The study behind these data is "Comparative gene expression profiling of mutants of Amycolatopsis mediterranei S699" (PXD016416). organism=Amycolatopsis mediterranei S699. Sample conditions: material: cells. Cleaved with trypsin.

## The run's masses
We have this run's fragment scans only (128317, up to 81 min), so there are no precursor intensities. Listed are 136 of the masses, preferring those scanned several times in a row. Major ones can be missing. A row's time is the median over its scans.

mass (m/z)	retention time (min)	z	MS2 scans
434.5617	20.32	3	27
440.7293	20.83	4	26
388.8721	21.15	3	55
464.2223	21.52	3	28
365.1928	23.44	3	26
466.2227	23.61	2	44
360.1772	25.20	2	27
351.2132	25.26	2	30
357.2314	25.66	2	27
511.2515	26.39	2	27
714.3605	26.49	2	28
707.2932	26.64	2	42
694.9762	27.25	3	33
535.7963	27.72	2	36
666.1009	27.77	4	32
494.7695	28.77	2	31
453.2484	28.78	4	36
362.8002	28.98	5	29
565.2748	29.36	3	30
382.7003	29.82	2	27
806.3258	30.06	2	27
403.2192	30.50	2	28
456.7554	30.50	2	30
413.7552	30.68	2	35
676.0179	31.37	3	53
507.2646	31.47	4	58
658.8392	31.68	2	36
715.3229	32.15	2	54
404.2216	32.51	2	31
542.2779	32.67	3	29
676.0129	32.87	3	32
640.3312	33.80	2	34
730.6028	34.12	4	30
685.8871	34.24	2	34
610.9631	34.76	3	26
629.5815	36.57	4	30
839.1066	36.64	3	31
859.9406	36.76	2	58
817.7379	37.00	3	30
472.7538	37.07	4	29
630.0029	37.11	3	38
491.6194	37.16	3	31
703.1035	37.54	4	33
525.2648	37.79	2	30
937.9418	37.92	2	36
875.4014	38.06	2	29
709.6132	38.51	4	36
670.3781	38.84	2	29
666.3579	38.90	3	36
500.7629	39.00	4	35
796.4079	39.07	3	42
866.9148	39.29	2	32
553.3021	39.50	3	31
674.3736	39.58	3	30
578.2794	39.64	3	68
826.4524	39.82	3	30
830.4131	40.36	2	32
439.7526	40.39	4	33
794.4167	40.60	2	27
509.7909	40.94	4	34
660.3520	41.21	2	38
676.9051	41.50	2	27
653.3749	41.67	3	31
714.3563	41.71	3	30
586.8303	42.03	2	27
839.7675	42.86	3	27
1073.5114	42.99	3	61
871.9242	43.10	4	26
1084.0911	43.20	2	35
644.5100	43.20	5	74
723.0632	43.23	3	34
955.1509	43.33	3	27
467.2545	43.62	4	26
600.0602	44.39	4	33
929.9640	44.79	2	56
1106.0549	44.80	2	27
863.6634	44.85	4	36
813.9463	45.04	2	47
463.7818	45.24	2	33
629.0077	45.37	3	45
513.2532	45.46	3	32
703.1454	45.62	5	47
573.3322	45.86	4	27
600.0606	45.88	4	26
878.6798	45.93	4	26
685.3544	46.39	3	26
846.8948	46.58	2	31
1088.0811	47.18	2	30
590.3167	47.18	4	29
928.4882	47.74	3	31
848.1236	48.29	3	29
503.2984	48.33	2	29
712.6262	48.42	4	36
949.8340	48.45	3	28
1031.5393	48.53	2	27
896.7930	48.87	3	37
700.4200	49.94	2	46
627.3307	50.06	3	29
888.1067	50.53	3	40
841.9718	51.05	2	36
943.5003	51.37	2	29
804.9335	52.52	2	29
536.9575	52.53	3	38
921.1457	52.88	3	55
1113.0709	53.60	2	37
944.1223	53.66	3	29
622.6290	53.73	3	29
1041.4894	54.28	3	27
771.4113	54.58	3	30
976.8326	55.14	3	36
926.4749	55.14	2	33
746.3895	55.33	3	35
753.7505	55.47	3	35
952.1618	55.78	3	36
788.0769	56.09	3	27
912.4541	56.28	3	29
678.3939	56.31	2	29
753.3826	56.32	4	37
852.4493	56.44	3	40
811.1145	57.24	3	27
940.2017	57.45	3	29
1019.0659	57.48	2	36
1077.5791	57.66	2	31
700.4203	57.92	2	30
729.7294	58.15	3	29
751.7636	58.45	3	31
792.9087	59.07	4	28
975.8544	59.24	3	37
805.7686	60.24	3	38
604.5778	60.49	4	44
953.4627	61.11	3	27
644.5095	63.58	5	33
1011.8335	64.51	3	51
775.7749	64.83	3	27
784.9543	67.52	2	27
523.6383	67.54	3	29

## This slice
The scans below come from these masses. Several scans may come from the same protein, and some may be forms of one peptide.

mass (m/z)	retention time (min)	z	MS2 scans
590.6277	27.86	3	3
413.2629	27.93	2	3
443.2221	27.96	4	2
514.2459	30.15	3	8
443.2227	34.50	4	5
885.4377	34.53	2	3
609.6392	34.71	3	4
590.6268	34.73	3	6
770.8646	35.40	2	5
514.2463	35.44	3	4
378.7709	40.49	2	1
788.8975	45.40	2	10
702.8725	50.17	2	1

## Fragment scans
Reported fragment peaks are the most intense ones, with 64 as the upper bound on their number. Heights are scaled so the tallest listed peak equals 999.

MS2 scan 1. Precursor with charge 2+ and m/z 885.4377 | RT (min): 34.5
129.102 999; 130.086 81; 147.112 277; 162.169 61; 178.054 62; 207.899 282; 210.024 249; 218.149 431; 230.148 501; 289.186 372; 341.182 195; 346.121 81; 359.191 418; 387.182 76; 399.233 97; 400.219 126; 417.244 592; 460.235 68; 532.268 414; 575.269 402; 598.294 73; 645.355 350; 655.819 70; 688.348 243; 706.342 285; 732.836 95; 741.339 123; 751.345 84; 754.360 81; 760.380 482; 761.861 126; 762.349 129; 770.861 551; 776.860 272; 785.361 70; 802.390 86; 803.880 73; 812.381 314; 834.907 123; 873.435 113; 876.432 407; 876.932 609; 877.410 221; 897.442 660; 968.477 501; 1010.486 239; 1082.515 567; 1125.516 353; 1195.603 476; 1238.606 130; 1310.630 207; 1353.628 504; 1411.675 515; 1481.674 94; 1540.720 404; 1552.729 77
Call: TKETDLNAHDIDQAAK
Probability correct: 0.99
What each peak is:
ion	m/z
y1-H2O	129.102
y1-NH3	130.086
y1	147.112
y2	218.149
b2	230.148
y3	289.186
b3-H2O	341.182
int ETD	346.121
b3	359.191
y4-H2O	399.233
y4-NH3	400.219
y4	417.244
b4	460.235
y5	532.268
b5	575.269
y6	645.355
y12²⁺	655.819
b6	688.348
y13²⁺	706.342
b13-NH3²⁺	732.836
b13²⁺	741.339
y7	760.380
y14-H2O²⁺	761.861
y14-NH3²⁺	762.349
y14²⁺	770.861
b14²⁺	776.860
b7-NH3	785.361
b7	802.390
b15²⁺	812.381
y15²⁺	834.907
b8	873.435
parent-H2O²⁺	876.432
parent-H2O²⁺ iso1	876.932
y8	897.442
y9	968.477
b9	1010.486
y10	1082.515
b10	1125.516
y11	1195.603
b11	1238.606
y12	1310.630
b12	1353.628
y13	1411.675
b13	1481.674
y14	1540.720
b14	1552.729

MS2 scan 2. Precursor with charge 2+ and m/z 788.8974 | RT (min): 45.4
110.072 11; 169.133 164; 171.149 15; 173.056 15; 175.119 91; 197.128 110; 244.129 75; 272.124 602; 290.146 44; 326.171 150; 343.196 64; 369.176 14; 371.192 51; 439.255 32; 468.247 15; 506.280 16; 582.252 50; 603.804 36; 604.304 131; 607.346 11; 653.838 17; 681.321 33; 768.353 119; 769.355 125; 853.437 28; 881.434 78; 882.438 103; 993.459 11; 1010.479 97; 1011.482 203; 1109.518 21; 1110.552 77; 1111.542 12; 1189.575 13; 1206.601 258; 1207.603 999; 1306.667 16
Call: GDVVPVEISVYEDR
Probability correct: 0.99
What each peak is:
ion	m/z
int VP-CO	169.133
b2	173.056
y1	175.119
int VP	197.128
a3	244.129
b3	272.124
y2	290.146
int PVE	326.171
a4	343.196
b4	371.192
int PVEI	439.255
b5	468.247
y4	582.252
y10²⁺	603.804
y5	681.321
y6	768.353
y7	881.434
y8-NH3	993.459
y8	1010.479
y10-NH3	1189.575
y10	1206.601

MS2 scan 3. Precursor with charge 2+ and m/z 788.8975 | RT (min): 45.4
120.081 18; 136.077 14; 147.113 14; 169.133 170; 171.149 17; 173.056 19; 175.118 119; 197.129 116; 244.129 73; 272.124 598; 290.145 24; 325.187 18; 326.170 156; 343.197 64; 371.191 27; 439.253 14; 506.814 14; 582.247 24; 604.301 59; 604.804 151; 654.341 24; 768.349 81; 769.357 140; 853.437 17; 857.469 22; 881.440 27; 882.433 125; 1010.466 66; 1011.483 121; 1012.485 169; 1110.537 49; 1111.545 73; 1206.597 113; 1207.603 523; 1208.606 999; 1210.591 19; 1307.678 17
Same precursor as scan 2 and at about the same time. Shared peaks include that scan's b4, y1, y2, y4, y6, y7, y8 and y10.
Call: GDVVPVEISVYEDR
Probability correct: 0.99
What each peak is:
ion	m/z
immonium Y	136.077
b2	173.056
y1	175.118
a3	244.129
b3	272.124
y2	290.145
int PVE	326.170
a4	343.197
b4	371.191
int PVEI	439.253
y4	582.247
y6	768.349
y7	881.440
y8	1010.466
y10	1206.597

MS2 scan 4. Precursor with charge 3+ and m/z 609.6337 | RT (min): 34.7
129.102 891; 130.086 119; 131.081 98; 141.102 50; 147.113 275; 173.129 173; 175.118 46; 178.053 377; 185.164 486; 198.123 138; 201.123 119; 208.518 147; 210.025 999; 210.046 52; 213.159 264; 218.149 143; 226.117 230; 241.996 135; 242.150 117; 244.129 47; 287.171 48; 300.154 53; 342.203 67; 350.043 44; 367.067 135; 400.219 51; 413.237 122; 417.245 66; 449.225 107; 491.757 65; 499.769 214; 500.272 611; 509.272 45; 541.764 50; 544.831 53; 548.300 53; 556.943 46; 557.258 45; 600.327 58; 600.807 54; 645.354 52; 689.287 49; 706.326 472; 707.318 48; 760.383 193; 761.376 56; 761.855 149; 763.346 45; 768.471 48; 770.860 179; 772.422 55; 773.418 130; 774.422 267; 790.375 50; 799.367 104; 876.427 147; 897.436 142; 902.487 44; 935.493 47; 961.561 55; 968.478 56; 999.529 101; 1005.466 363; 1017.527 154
Call: not identified

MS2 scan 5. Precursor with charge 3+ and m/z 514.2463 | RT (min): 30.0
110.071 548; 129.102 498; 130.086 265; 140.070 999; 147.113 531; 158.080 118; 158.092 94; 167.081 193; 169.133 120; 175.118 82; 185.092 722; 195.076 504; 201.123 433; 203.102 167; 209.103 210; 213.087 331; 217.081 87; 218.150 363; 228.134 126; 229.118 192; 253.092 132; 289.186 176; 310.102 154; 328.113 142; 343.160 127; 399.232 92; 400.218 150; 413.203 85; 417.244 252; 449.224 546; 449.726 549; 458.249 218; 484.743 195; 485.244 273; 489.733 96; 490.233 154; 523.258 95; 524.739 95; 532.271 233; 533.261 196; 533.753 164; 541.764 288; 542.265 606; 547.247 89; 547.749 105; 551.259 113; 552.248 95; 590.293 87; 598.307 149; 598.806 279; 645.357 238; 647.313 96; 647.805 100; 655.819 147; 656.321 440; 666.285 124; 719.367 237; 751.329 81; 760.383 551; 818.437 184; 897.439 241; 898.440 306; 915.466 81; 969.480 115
Relative to scan 1, the neutral mass is about 229.14 Da lighter. Shared peaks include that scan's y2, y3, y4, y5, y6, y7, y8 and y12²⁺.
Call: ETDLNAHDIDQAAK
Probability correct: 0.99
What each peak is:
ion	m/z
immonium H	110.071
y1-H2O	129.102
y1-NH3	130.086
y1	147.113
y2-NH3	201.123
a2	203.102
int AH	209.103
b2-H2O	213.087
int TD	217.081
y2	218.150
int LN	228.134
int DL	229.118
int HD	253.092
y3	289.186
b3-H2O	328.113
int DLN	343.160
y4-H2O	399.232
y4-NH3	400.218
y4	417.244
y8²⁺	449.224
y8²⁺ iso1	449.726
y9²⁺	484.743
y5	532.271
y10²⁺	541.764
y11²⁺	598.307
y6	645.357
y12-NH3²⁺	647.313
y12²⁺	655.819
y7	760.383
y8	897.439

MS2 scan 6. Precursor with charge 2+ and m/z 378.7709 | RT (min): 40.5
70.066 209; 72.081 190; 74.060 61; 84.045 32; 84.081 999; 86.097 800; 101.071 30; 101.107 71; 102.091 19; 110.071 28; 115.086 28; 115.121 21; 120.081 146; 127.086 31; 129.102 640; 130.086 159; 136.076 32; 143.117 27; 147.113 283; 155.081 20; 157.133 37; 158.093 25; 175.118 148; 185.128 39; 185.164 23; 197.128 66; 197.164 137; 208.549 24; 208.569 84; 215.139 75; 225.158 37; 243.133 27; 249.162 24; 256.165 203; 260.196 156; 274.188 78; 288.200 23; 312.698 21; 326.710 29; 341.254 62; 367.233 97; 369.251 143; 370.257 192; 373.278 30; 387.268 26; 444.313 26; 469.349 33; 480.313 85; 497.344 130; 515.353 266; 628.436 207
Call: KLAAIIK
Probability correct: 0.99
What each peak is:
ion	m/z
immonium K-NH3	84.081
immonium L/I	86.097
a1	101.107
y1-H2O	129.102
y1-NH3	130.086
y1	147.113
b2-NH3	225.158
int LAA	256.165
y2	260.196
b4-NH3	367.233
int LAAI	369.251
parent-NH3²⁺	370.257
y3	373.278
y4	444.313
a5	469.349
b5-NH3	480.313
b5	497.344
y5	515.353
y6	628.436

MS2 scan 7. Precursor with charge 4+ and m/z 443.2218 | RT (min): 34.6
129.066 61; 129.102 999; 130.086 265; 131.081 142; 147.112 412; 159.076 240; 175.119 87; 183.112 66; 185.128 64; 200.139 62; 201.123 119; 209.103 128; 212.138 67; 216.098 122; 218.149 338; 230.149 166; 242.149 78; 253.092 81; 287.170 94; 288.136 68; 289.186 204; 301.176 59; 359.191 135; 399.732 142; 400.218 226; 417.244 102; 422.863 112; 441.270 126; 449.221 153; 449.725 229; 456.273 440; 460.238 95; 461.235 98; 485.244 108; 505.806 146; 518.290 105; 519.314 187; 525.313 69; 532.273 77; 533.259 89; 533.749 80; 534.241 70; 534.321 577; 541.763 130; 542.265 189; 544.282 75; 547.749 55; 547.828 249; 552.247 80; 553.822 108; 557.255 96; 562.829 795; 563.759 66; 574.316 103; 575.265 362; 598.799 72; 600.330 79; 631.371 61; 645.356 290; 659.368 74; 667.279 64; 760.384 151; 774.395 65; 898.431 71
The same neutral mass as scan 1, in a different charge state and at about the same time. The peaks in common include that scan's b5, y1, y2, y3, y4, y5, y6 and y7.
Call: TKETDLNAHDIDQAAK
Probability correct: 0.99
What each peak is:
ion	m/z
y1-H2O	129.102
y1-NH3	130.086
y1	147.112
y2-H2O	200.139
y2-NH3	201.123
b2-H2O	212.138
y2	218.149
b2	230.149
b5²⁺	288.136
y3	289.186
b3	359.191
y4-NH3	400.218
y4	417.244
y8²⁺	449.221
b4	460.238
y5	532.273
y10²⁺	541.763
b5-H2O	557.255
b5	575.265
y6	645.356
y7	760.384

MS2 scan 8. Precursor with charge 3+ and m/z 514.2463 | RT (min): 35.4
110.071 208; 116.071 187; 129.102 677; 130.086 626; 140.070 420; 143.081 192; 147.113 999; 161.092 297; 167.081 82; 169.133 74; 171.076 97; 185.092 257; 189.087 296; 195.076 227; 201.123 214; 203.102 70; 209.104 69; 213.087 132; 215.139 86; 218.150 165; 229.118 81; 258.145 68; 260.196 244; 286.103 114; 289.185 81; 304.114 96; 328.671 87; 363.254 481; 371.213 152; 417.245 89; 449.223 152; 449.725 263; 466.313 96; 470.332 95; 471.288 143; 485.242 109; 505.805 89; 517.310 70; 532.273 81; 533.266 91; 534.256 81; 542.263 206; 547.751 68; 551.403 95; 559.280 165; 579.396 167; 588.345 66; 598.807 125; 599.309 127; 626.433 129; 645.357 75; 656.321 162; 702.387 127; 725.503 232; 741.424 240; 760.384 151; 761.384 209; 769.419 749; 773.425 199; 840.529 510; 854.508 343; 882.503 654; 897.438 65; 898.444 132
The same precursor as scan 5, but 5 min later. Recurring here: that scan's y2, y3, y4, y5, y6, y7, y8 and y8²⁺.
Call: ETDLNAHDIDQAAK
Probability correct: 0.99
What each peak is:
ion	m/z
immonium H	110.071
y1-H2O	129.102
y1-NH3	130.086
y1	147.113
y2-NH3	201.123
a2	203.102
b2-H2O	213.087
y2	218.150
y3	289.185
y4	417.245
y8²⁺	449.223
y5	532.273
y6	645.357
y7	760.384
y8	897.438
Apparently also in the isolation window: STDVRPIIK [z=2] - b2 189.087, y2 260.196, b3 304.114, y4 470.332, b5 559.280, y5 626.433, y6 725.503, b7 769.419, y7 840.529, b8 882.503

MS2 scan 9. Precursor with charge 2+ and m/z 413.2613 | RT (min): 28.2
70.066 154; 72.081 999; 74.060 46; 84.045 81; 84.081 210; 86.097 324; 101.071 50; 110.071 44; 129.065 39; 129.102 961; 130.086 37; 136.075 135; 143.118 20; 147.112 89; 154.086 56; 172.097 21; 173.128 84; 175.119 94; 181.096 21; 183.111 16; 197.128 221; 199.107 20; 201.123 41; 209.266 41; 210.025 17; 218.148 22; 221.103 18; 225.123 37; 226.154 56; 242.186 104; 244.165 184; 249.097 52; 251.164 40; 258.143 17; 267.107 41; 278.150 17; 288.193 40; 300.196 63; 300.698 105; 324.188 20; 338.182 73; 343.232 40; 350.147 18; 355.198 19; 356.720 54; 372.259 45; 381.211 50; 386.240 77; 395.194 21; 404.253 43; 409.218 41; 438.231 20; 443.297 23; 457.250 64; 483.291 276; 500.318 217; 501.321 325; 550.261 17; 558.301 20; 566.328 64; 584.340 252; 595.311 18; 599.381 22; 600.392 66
Call: LKTPPAAK
Probability correct: 0.90
What each peak is:
ion	m/z
immonium P	70.066
immonium T	74.060
immonium K-NH3	84.081
immonium L/I	86.097
y1-H2O	129.102
y1-NH3	130.086
y1	147.112
y2-NH3	201.123
y2	218.148
b2	242.186
b3	343.232
y7²⁺	356.720
y4	386.240
parent-H2O²⁺	404.253
y5	483.291
y6-H2O	566.328
y6	584.340

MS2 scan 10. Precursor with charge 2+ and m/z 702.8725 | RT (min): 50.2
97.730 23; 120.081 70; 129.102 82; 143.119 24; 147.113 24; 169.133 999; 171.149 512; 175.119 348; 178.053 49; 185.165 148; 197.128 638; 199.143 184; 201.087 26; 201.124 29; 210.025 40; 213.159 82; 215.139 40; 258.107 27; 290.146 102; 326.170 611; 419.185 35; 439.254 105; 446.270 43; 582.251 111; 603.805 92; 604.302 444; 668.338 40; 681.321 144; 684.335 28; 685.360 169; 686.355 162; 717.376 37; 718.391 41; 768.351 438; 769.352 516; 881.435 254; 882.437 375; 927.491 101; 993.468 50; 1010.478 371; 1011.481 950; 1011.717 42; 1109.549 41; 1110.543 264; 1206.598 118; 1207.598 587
Against scan 2, the neutral mass is about 172.05 Da lighter. Recurring here: that scan's y2, y4, y5, y6, y7, y8, y10 and y10²⁺. Shifted by that mass: scan 2's b4 to 199.143 (b2 here).
Call: VVPVEISVYEDR
Probability correct: 0.99
What each peak is:
ion	m/z
a2	171.149
y1	175.119
b2	199.143
y2	290.146
int PVE	326.170
y3	419.185
int PVEI	439.254
y4	582.251
y10²⁺	603.805
y5	681.321
y6	768.351
y7	881.435
y8	1010.478
y9	1109.549
y10	1206.598

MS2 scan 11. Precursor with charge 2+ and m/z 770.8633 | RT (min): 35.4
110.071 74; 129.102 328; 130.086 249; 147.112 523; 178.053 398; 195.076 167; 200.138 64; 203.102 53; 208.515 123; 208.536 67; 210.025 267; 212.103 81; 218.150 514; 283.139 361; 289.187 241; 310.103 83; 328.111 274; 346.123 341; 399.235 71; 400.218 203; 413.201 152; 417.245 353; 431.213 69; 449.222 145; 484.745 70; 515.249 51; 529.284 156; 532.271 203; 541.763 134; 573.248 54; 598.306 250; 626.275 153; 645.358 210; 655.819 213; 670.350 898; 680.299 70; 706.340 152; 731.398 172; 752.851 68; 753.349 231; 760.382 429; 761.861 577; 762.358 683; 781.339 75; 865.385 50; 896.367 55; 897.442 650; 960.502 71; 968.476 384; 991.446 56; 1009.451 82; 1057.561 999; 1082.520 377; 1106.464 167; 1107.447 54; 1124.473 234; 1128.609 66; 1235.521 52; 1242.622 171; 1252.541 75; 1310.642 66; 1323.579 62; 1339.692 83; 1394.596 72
Same neutral mass as scan 5, in a different charge state, but 5 min later. The peaks in common include that scan's y6, y7, y8, y8²⁺, y9²⁺, y10²⁺, y11²⁺ and y12²⁺.
Call: ETDLNAHDIDQAAK
Probability correct: 0.99
What each peak is:
ion	m/z
immonium H	110.071
y1-H2O	129.102
y1-NH3	130.086
y1	147.112
y2-H2O	200.138
a2	203.102
y2	218.150
y3	289.187
b3-H2O	328.111
b3	346.123
y4-H2O	399.235
y4-NH3	400.218
y4	417.245
y8²⁺	449.222
y9²⁺	484.745
y5-NH3	515.249
y5	532.271
y10²⁺	541.763
b5	573.248
y11²⁺	598.306
b6-H2O	626.275
y6	645.358
y12²⁺	655.819
y13²⁺	706.340
a7	753.349
y7	760.382
parent-H2O²⁺	761.861
parent-NH3²⁺	762.358
b7	781.339
b8	896.367
y8	897.442
y9	968.476
b9-H2O	991.446
b9	1009.451
y10	1082.520
b10-H2O	1106.464
b10-NH3	1107.447
b10	1124.473
b11-NH3	1235.521
b11	1252.541
y12	1310.642
b12	1323.579
b13	1394.596

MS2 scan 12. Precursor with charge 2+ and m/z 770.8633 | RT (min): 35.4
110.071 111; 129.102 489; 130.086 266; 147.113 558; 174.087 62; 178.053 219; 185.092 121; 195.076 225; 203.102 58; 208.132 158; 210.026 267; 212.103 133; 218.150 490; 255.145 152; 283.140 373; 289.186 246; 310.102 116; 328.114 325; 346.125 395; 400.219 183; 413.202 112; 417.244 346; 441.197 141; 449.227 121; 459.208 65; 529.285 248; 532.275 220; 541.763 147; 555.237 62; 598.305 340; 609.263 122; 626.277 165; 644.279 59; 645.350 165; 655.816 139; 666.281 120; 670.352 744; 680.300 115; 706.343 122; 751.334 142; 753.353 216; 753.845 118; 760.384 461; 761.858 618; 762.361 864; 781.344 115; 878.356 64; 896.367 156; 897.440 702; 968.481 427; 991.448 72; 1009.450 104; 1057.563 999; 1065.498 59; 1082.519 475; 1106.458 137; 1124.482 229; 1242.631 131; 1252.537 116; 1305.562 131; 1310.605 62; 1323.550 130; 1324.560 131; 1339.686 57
The same precursor as scan 11 and at about the same time. Recurring here: scan 11's y8, y8²⁺, y9, y10, y10²⁺, y11²⁺, y12²⁺ and y13²⁺.
Call: ETDLNAHDIDQAAK
Probability correct: 0.99
What each peak is:
ion	m/z
immonium H	110.071
y1-H2O	129.102
y1-NH3	130.086
y1	147.113
a2	203.102
y2	218.150
y3	289.186
b3-H2O	328.114
b3	346.125
y4-NH3	400.219
y4	417.244
b4-H2O	441.197
y8²⁺	449.227
b4	459.208
y5	532.275
y10²⁺	541.763
b5-H2O	555.237
y11²⁺	598.305
b6-H2O	626.277
b6	644.279
y6	645.350
y12²⁺	655.816
y13²⁺	706.343
a7	753.353
y7	760.384
parent-H2O²⁺	761.858
parent-H2O²⁺ iso1	762.361
b7	781.344
b8-H2O	878.356
b8	896.367
y8	897.440
y9	968.481
b9-H2O	991.448
b9	1009.450
y10-NH3	1065.498
y10	1082.519
b10	1124.482
b11	1252.537
b12-H2O	1305.562

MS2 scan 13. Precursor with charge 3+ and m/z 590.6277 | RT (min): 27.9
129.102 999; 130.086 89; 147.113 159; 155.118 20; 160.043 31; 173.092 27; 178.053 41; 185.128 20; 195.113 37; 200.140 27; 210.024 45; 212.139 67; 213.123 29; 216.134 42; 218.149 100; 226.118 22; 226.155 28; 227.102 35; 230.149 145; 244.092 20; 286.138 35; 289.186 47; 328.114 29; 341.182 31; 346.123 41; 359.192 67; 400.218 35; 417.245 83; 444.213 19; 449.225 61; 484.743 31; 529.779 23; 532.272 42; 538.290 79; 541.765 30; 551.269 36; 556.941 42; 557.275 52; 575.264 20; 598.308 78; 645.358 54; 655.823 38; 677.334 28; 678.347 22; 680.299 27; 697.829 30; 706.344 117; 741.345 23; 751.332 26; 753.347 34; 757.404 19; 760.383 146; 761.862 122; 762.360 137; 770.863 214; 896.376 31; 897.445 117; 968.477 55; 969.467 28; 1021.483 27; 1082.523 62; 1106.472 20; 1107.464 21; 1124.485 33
Same neutral mass as scan 1, at another charge, but 7 min earlier. Shared peaks include scan 1's y6, y7, y8, y9, y10, y12²⁺, y13²⁺ and y14²⁺.
Call: TKETDLNAHDIDQAAK
Probability correct: 0.99
What each peak is:
ion	m/z
y1-H2O	129.102
y1-NH3	130.086
y1	147.113
y2-H2O	200.140
b2-H2O	212.139
b2-NH3	213.123
y2	218.149
b2	230.149
int DQ	244.092
y3	289.186
int ETD-H2O	328.114
b3-H2O	341.182
int ETD	346.123
b3	359.192
y4-NH3	400.218
y4	417.245
y8²⁺	449.225
y9²⁺	484.743
y5	532.272
y10²⁺	541.765
y15³⁺	556.941
y15³⁺ iso1	557.275
b5	575.264
y11²⁺	598.308
y6	645.358
y12²⁺	655.823
y13-NH3²⁺	697.829
y13²⁺	706.344
b13²⁺	741.345
y7	760.383
y14-H2O²⁺	761.862
y14-H2O²⁺ iso1	762.360
y14²⁺	770.863
y8	897.445
y9	968.477
y10	1082.523

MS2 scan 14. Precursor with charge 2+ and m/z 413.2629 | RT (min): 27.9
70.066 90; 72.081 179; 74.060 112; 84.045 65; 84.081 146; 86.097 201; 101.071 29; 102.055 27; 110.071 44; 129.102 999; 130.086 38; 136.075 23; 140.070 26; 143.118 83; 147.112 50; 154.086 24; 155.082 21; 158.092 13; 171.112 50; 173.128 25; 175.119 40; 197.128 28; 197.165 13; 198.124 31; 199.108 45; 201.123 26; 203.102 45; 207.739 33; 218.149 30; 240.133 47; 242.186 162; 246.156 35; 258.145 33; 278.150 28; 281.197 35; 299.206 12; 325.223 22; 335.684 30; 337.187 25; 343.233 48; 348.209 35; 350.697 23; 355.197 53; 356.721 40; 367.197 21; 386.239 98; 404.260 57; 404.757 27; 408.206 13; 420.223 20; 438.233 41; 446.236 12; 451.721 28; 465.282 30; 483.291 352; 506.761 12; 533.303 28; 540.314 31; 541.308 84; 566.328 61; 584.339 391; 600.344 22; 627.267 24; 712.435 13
The same precursor as scan 9 and at about the same time. Recurring here: scan 9's b2, b3, y1, y2, y4, y5, y6 and y7²⁺.
Call: LKTPPAAK
Probability correct: 0.99
What each peak is:
ion	m/z
immonium P	70.066
immonium T	74.060
immonium K-NH3	84.081
immonium L/I	86.097
y1-H2O	129.102
y1-NH3	130.086
y1	147.112
y2-NH3	201.123
y2	218.149
int PAA	240.133
b2	242.186
b3-H2O	325.223
int PPAA	337.187
b3	343.233
y7-NH3²⁺	348.209
y7²⁺	356.721
int TPPA	367.197
y4	386.239
parent-H2O²⁺	404.260
y5	483.291
y6-H2O	566.328
y6	584.339
y7	712.435

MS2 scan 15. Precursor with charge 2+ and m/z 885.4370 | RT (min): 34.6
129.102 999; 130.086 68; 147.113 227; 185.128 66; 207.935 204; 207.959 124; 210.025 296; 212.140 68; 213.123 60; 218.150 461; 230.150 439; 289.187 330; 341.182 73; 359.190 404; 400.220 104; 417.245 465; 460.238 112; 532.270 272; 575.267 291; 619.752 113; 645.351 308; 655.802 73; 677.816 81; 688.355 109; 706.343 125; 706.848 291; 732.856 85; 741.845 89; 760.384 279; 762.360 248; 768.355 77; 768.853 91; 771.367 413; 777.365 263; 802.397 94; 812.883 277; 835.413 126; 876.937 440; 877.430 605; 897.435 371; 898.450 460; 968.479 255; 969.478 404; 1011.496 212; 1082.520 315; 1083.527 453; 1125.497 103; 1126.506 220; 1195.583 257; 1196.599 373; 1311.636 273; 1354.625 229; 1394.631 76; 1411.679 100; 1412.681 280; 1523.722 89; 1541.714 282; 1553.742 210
Same neutral mass as scan 7, in a different charge state and at about the same time. Recurring here: scan 7's b5, y1, y2, y3, y4, y5, y6 and y7.
Call: TKETDLNAHDIDQAAK
Probability correct: 0.99
What each peak is:
ion	m/z
y1-H2O	129.102
y1-NH3	130.086
y1	147.113
b2-H2O	212.140
b2-NH3	213.123
y2	218.150
b2	230.150
y3	289.187
b3-H2O	341.182
b3	359.190
y4-NH3	400.220
y4	417.245
b4	460.238
y5	532.270
b5	575.267
y6	645.351
b6	688.355
y13²⁺	706.343
y7	760.384
y14-NH3²⁺	762.360
b14-NH3²⁺	768.355
b14-NH3²⁺ iso1	768.853
b7	802.397
y8	897.435
y9	968.479
y10	1082.520
b10	1125.497
y13-NH3	1394.631
y13	1411.679

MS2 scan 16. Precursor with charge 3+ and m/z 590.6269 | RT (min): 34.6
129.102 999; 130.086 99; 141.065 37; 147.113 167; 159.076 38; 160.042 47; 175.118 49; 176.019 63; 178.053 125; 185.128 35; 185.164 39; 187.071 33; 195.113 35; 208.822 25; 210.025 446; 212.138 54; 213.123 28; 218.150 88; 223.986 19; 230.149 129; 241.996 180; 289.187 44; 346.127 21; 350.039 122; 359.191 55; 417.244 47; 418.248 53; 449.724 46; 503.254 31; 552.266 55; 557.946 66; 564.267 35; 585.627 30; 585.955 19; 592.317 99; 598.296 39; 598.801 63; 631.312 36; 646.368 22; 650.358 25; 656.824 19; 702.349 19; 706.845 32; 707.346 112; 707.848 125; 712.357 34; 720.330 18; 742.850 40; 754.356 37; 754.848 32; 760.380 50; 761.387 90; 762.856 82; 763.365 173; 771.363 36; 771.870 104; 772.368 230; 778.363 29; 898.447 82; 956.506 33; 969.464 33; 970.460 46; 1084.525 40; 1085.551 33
The same neutral mass as scan 15, in a different charge state and at about the same time. The peaks in common include scan 15's b2, b3, y1, y2, y3, y4 and y7.
Call: TKETDLNAHDIDQAAK
Probability correct: 0.99
What each peak is:
ion	m/z
y1-H2O	129.102
y1-NH3	130.086
y1	147.113
b2-H2O	212.138
b2-NH3	213.123
y2	218.150
b2	230.149
y3	289.187
b3	359.191
y4	417.244
y7	760.380

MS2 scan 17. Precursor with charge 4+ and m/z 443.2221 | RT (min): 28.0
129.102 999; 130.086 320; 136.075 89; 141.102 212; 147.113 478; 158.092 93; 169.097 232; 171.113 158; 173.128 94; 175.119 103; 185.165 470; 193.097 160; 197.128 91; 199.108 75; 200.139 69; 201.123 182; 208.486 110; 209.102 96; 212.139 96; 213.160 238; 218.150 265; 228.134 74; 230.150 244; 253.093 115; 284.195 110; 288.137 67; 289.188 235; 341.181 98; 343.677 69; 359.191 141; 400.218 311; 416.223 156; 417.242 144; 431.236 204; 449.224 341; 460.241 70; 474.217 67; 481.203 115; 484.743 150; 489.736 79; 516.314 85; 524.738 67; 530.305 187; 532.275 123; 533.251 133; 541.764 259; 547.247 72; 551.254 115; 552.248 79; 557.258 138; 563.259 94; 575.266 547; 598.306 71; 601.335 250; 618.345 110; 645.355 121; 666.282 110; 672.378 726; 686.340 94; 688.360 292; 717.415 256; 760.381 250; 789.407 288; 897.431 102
The same neutral mass as scan 15, in a different charge state, but 7 min earlier. Recurring here: scan 15's b5, y1, y2, y3, y4, y5, y6 and y7.
Call: TKETDLNAHDIDQAAK
Probability correct: 0.99
What each peak is:
ion	m/z
y1-H2O	129.102
y1-NH3	130.086
y1	147.113
y2-H2O	200.139
y2-NH3	201.123
int AH	209.102
b2-H2O	212.139
y2	218.150
int LN	228.134
b2	230.150
int HD	253.093
b5²⁺	288.137
y3	289.188
b3-H2O	341.181
b3	359.191
y4-NH3	400.218
y4	417.242
y8²⁺	449.224
b4	460.241
int KETD	474.217
int HDID	481.203
y9²⁺	484.743
y5	532.275
y10-NH3²⁺	533.251
y10²⁺	541.764
b5-H2O	557.258
b10²⁺	563.259
b5	575.266
y11²⁺	598.306
y6	645.355
y7	760.381

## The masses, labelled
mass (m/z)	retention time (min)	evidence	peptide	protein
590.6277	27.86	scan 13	TKETDLNAHDIDQAAK	rplK
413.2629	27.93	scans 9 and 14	LKTPPAAK	rplK
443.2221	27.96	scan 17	TKETDLNAHDIDQAAK	rplK
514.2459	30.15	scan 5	ETDLNAHDIDQAAK	rplK
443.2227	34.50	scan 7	TKETDLNAHDIDQAAK	rplK
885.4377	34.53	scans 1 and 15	TKETDLNAHDIDQAAK	rplK
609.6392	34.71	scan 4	unknown	-
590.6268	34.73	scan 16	TKETDLNAHDIDQAAK	rplK
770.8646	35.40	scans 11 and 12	ETDLNAHDIDQAAK	rplK
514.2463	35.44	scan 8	ETDLNAHDIDQAAK	rplK
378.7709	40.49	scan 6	KLAAIIK	rplK
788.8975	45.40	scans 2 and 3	GDVVPVEISVYEDR	rplK
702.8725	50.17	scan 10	VVPVEISVYEDR	rplK

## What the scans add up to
- Scans 1, 2, 3, 5, 6, 7, 8, 9, 10, 11, 12, 13, 14, 15, 16 and 17: 6 peptides of Large ribosomal subunit protein uL11 (rplK, A0A9R0U617). These scans cover residues 7-13, 54-67, 73-80 and 114-129 of its 144 residues.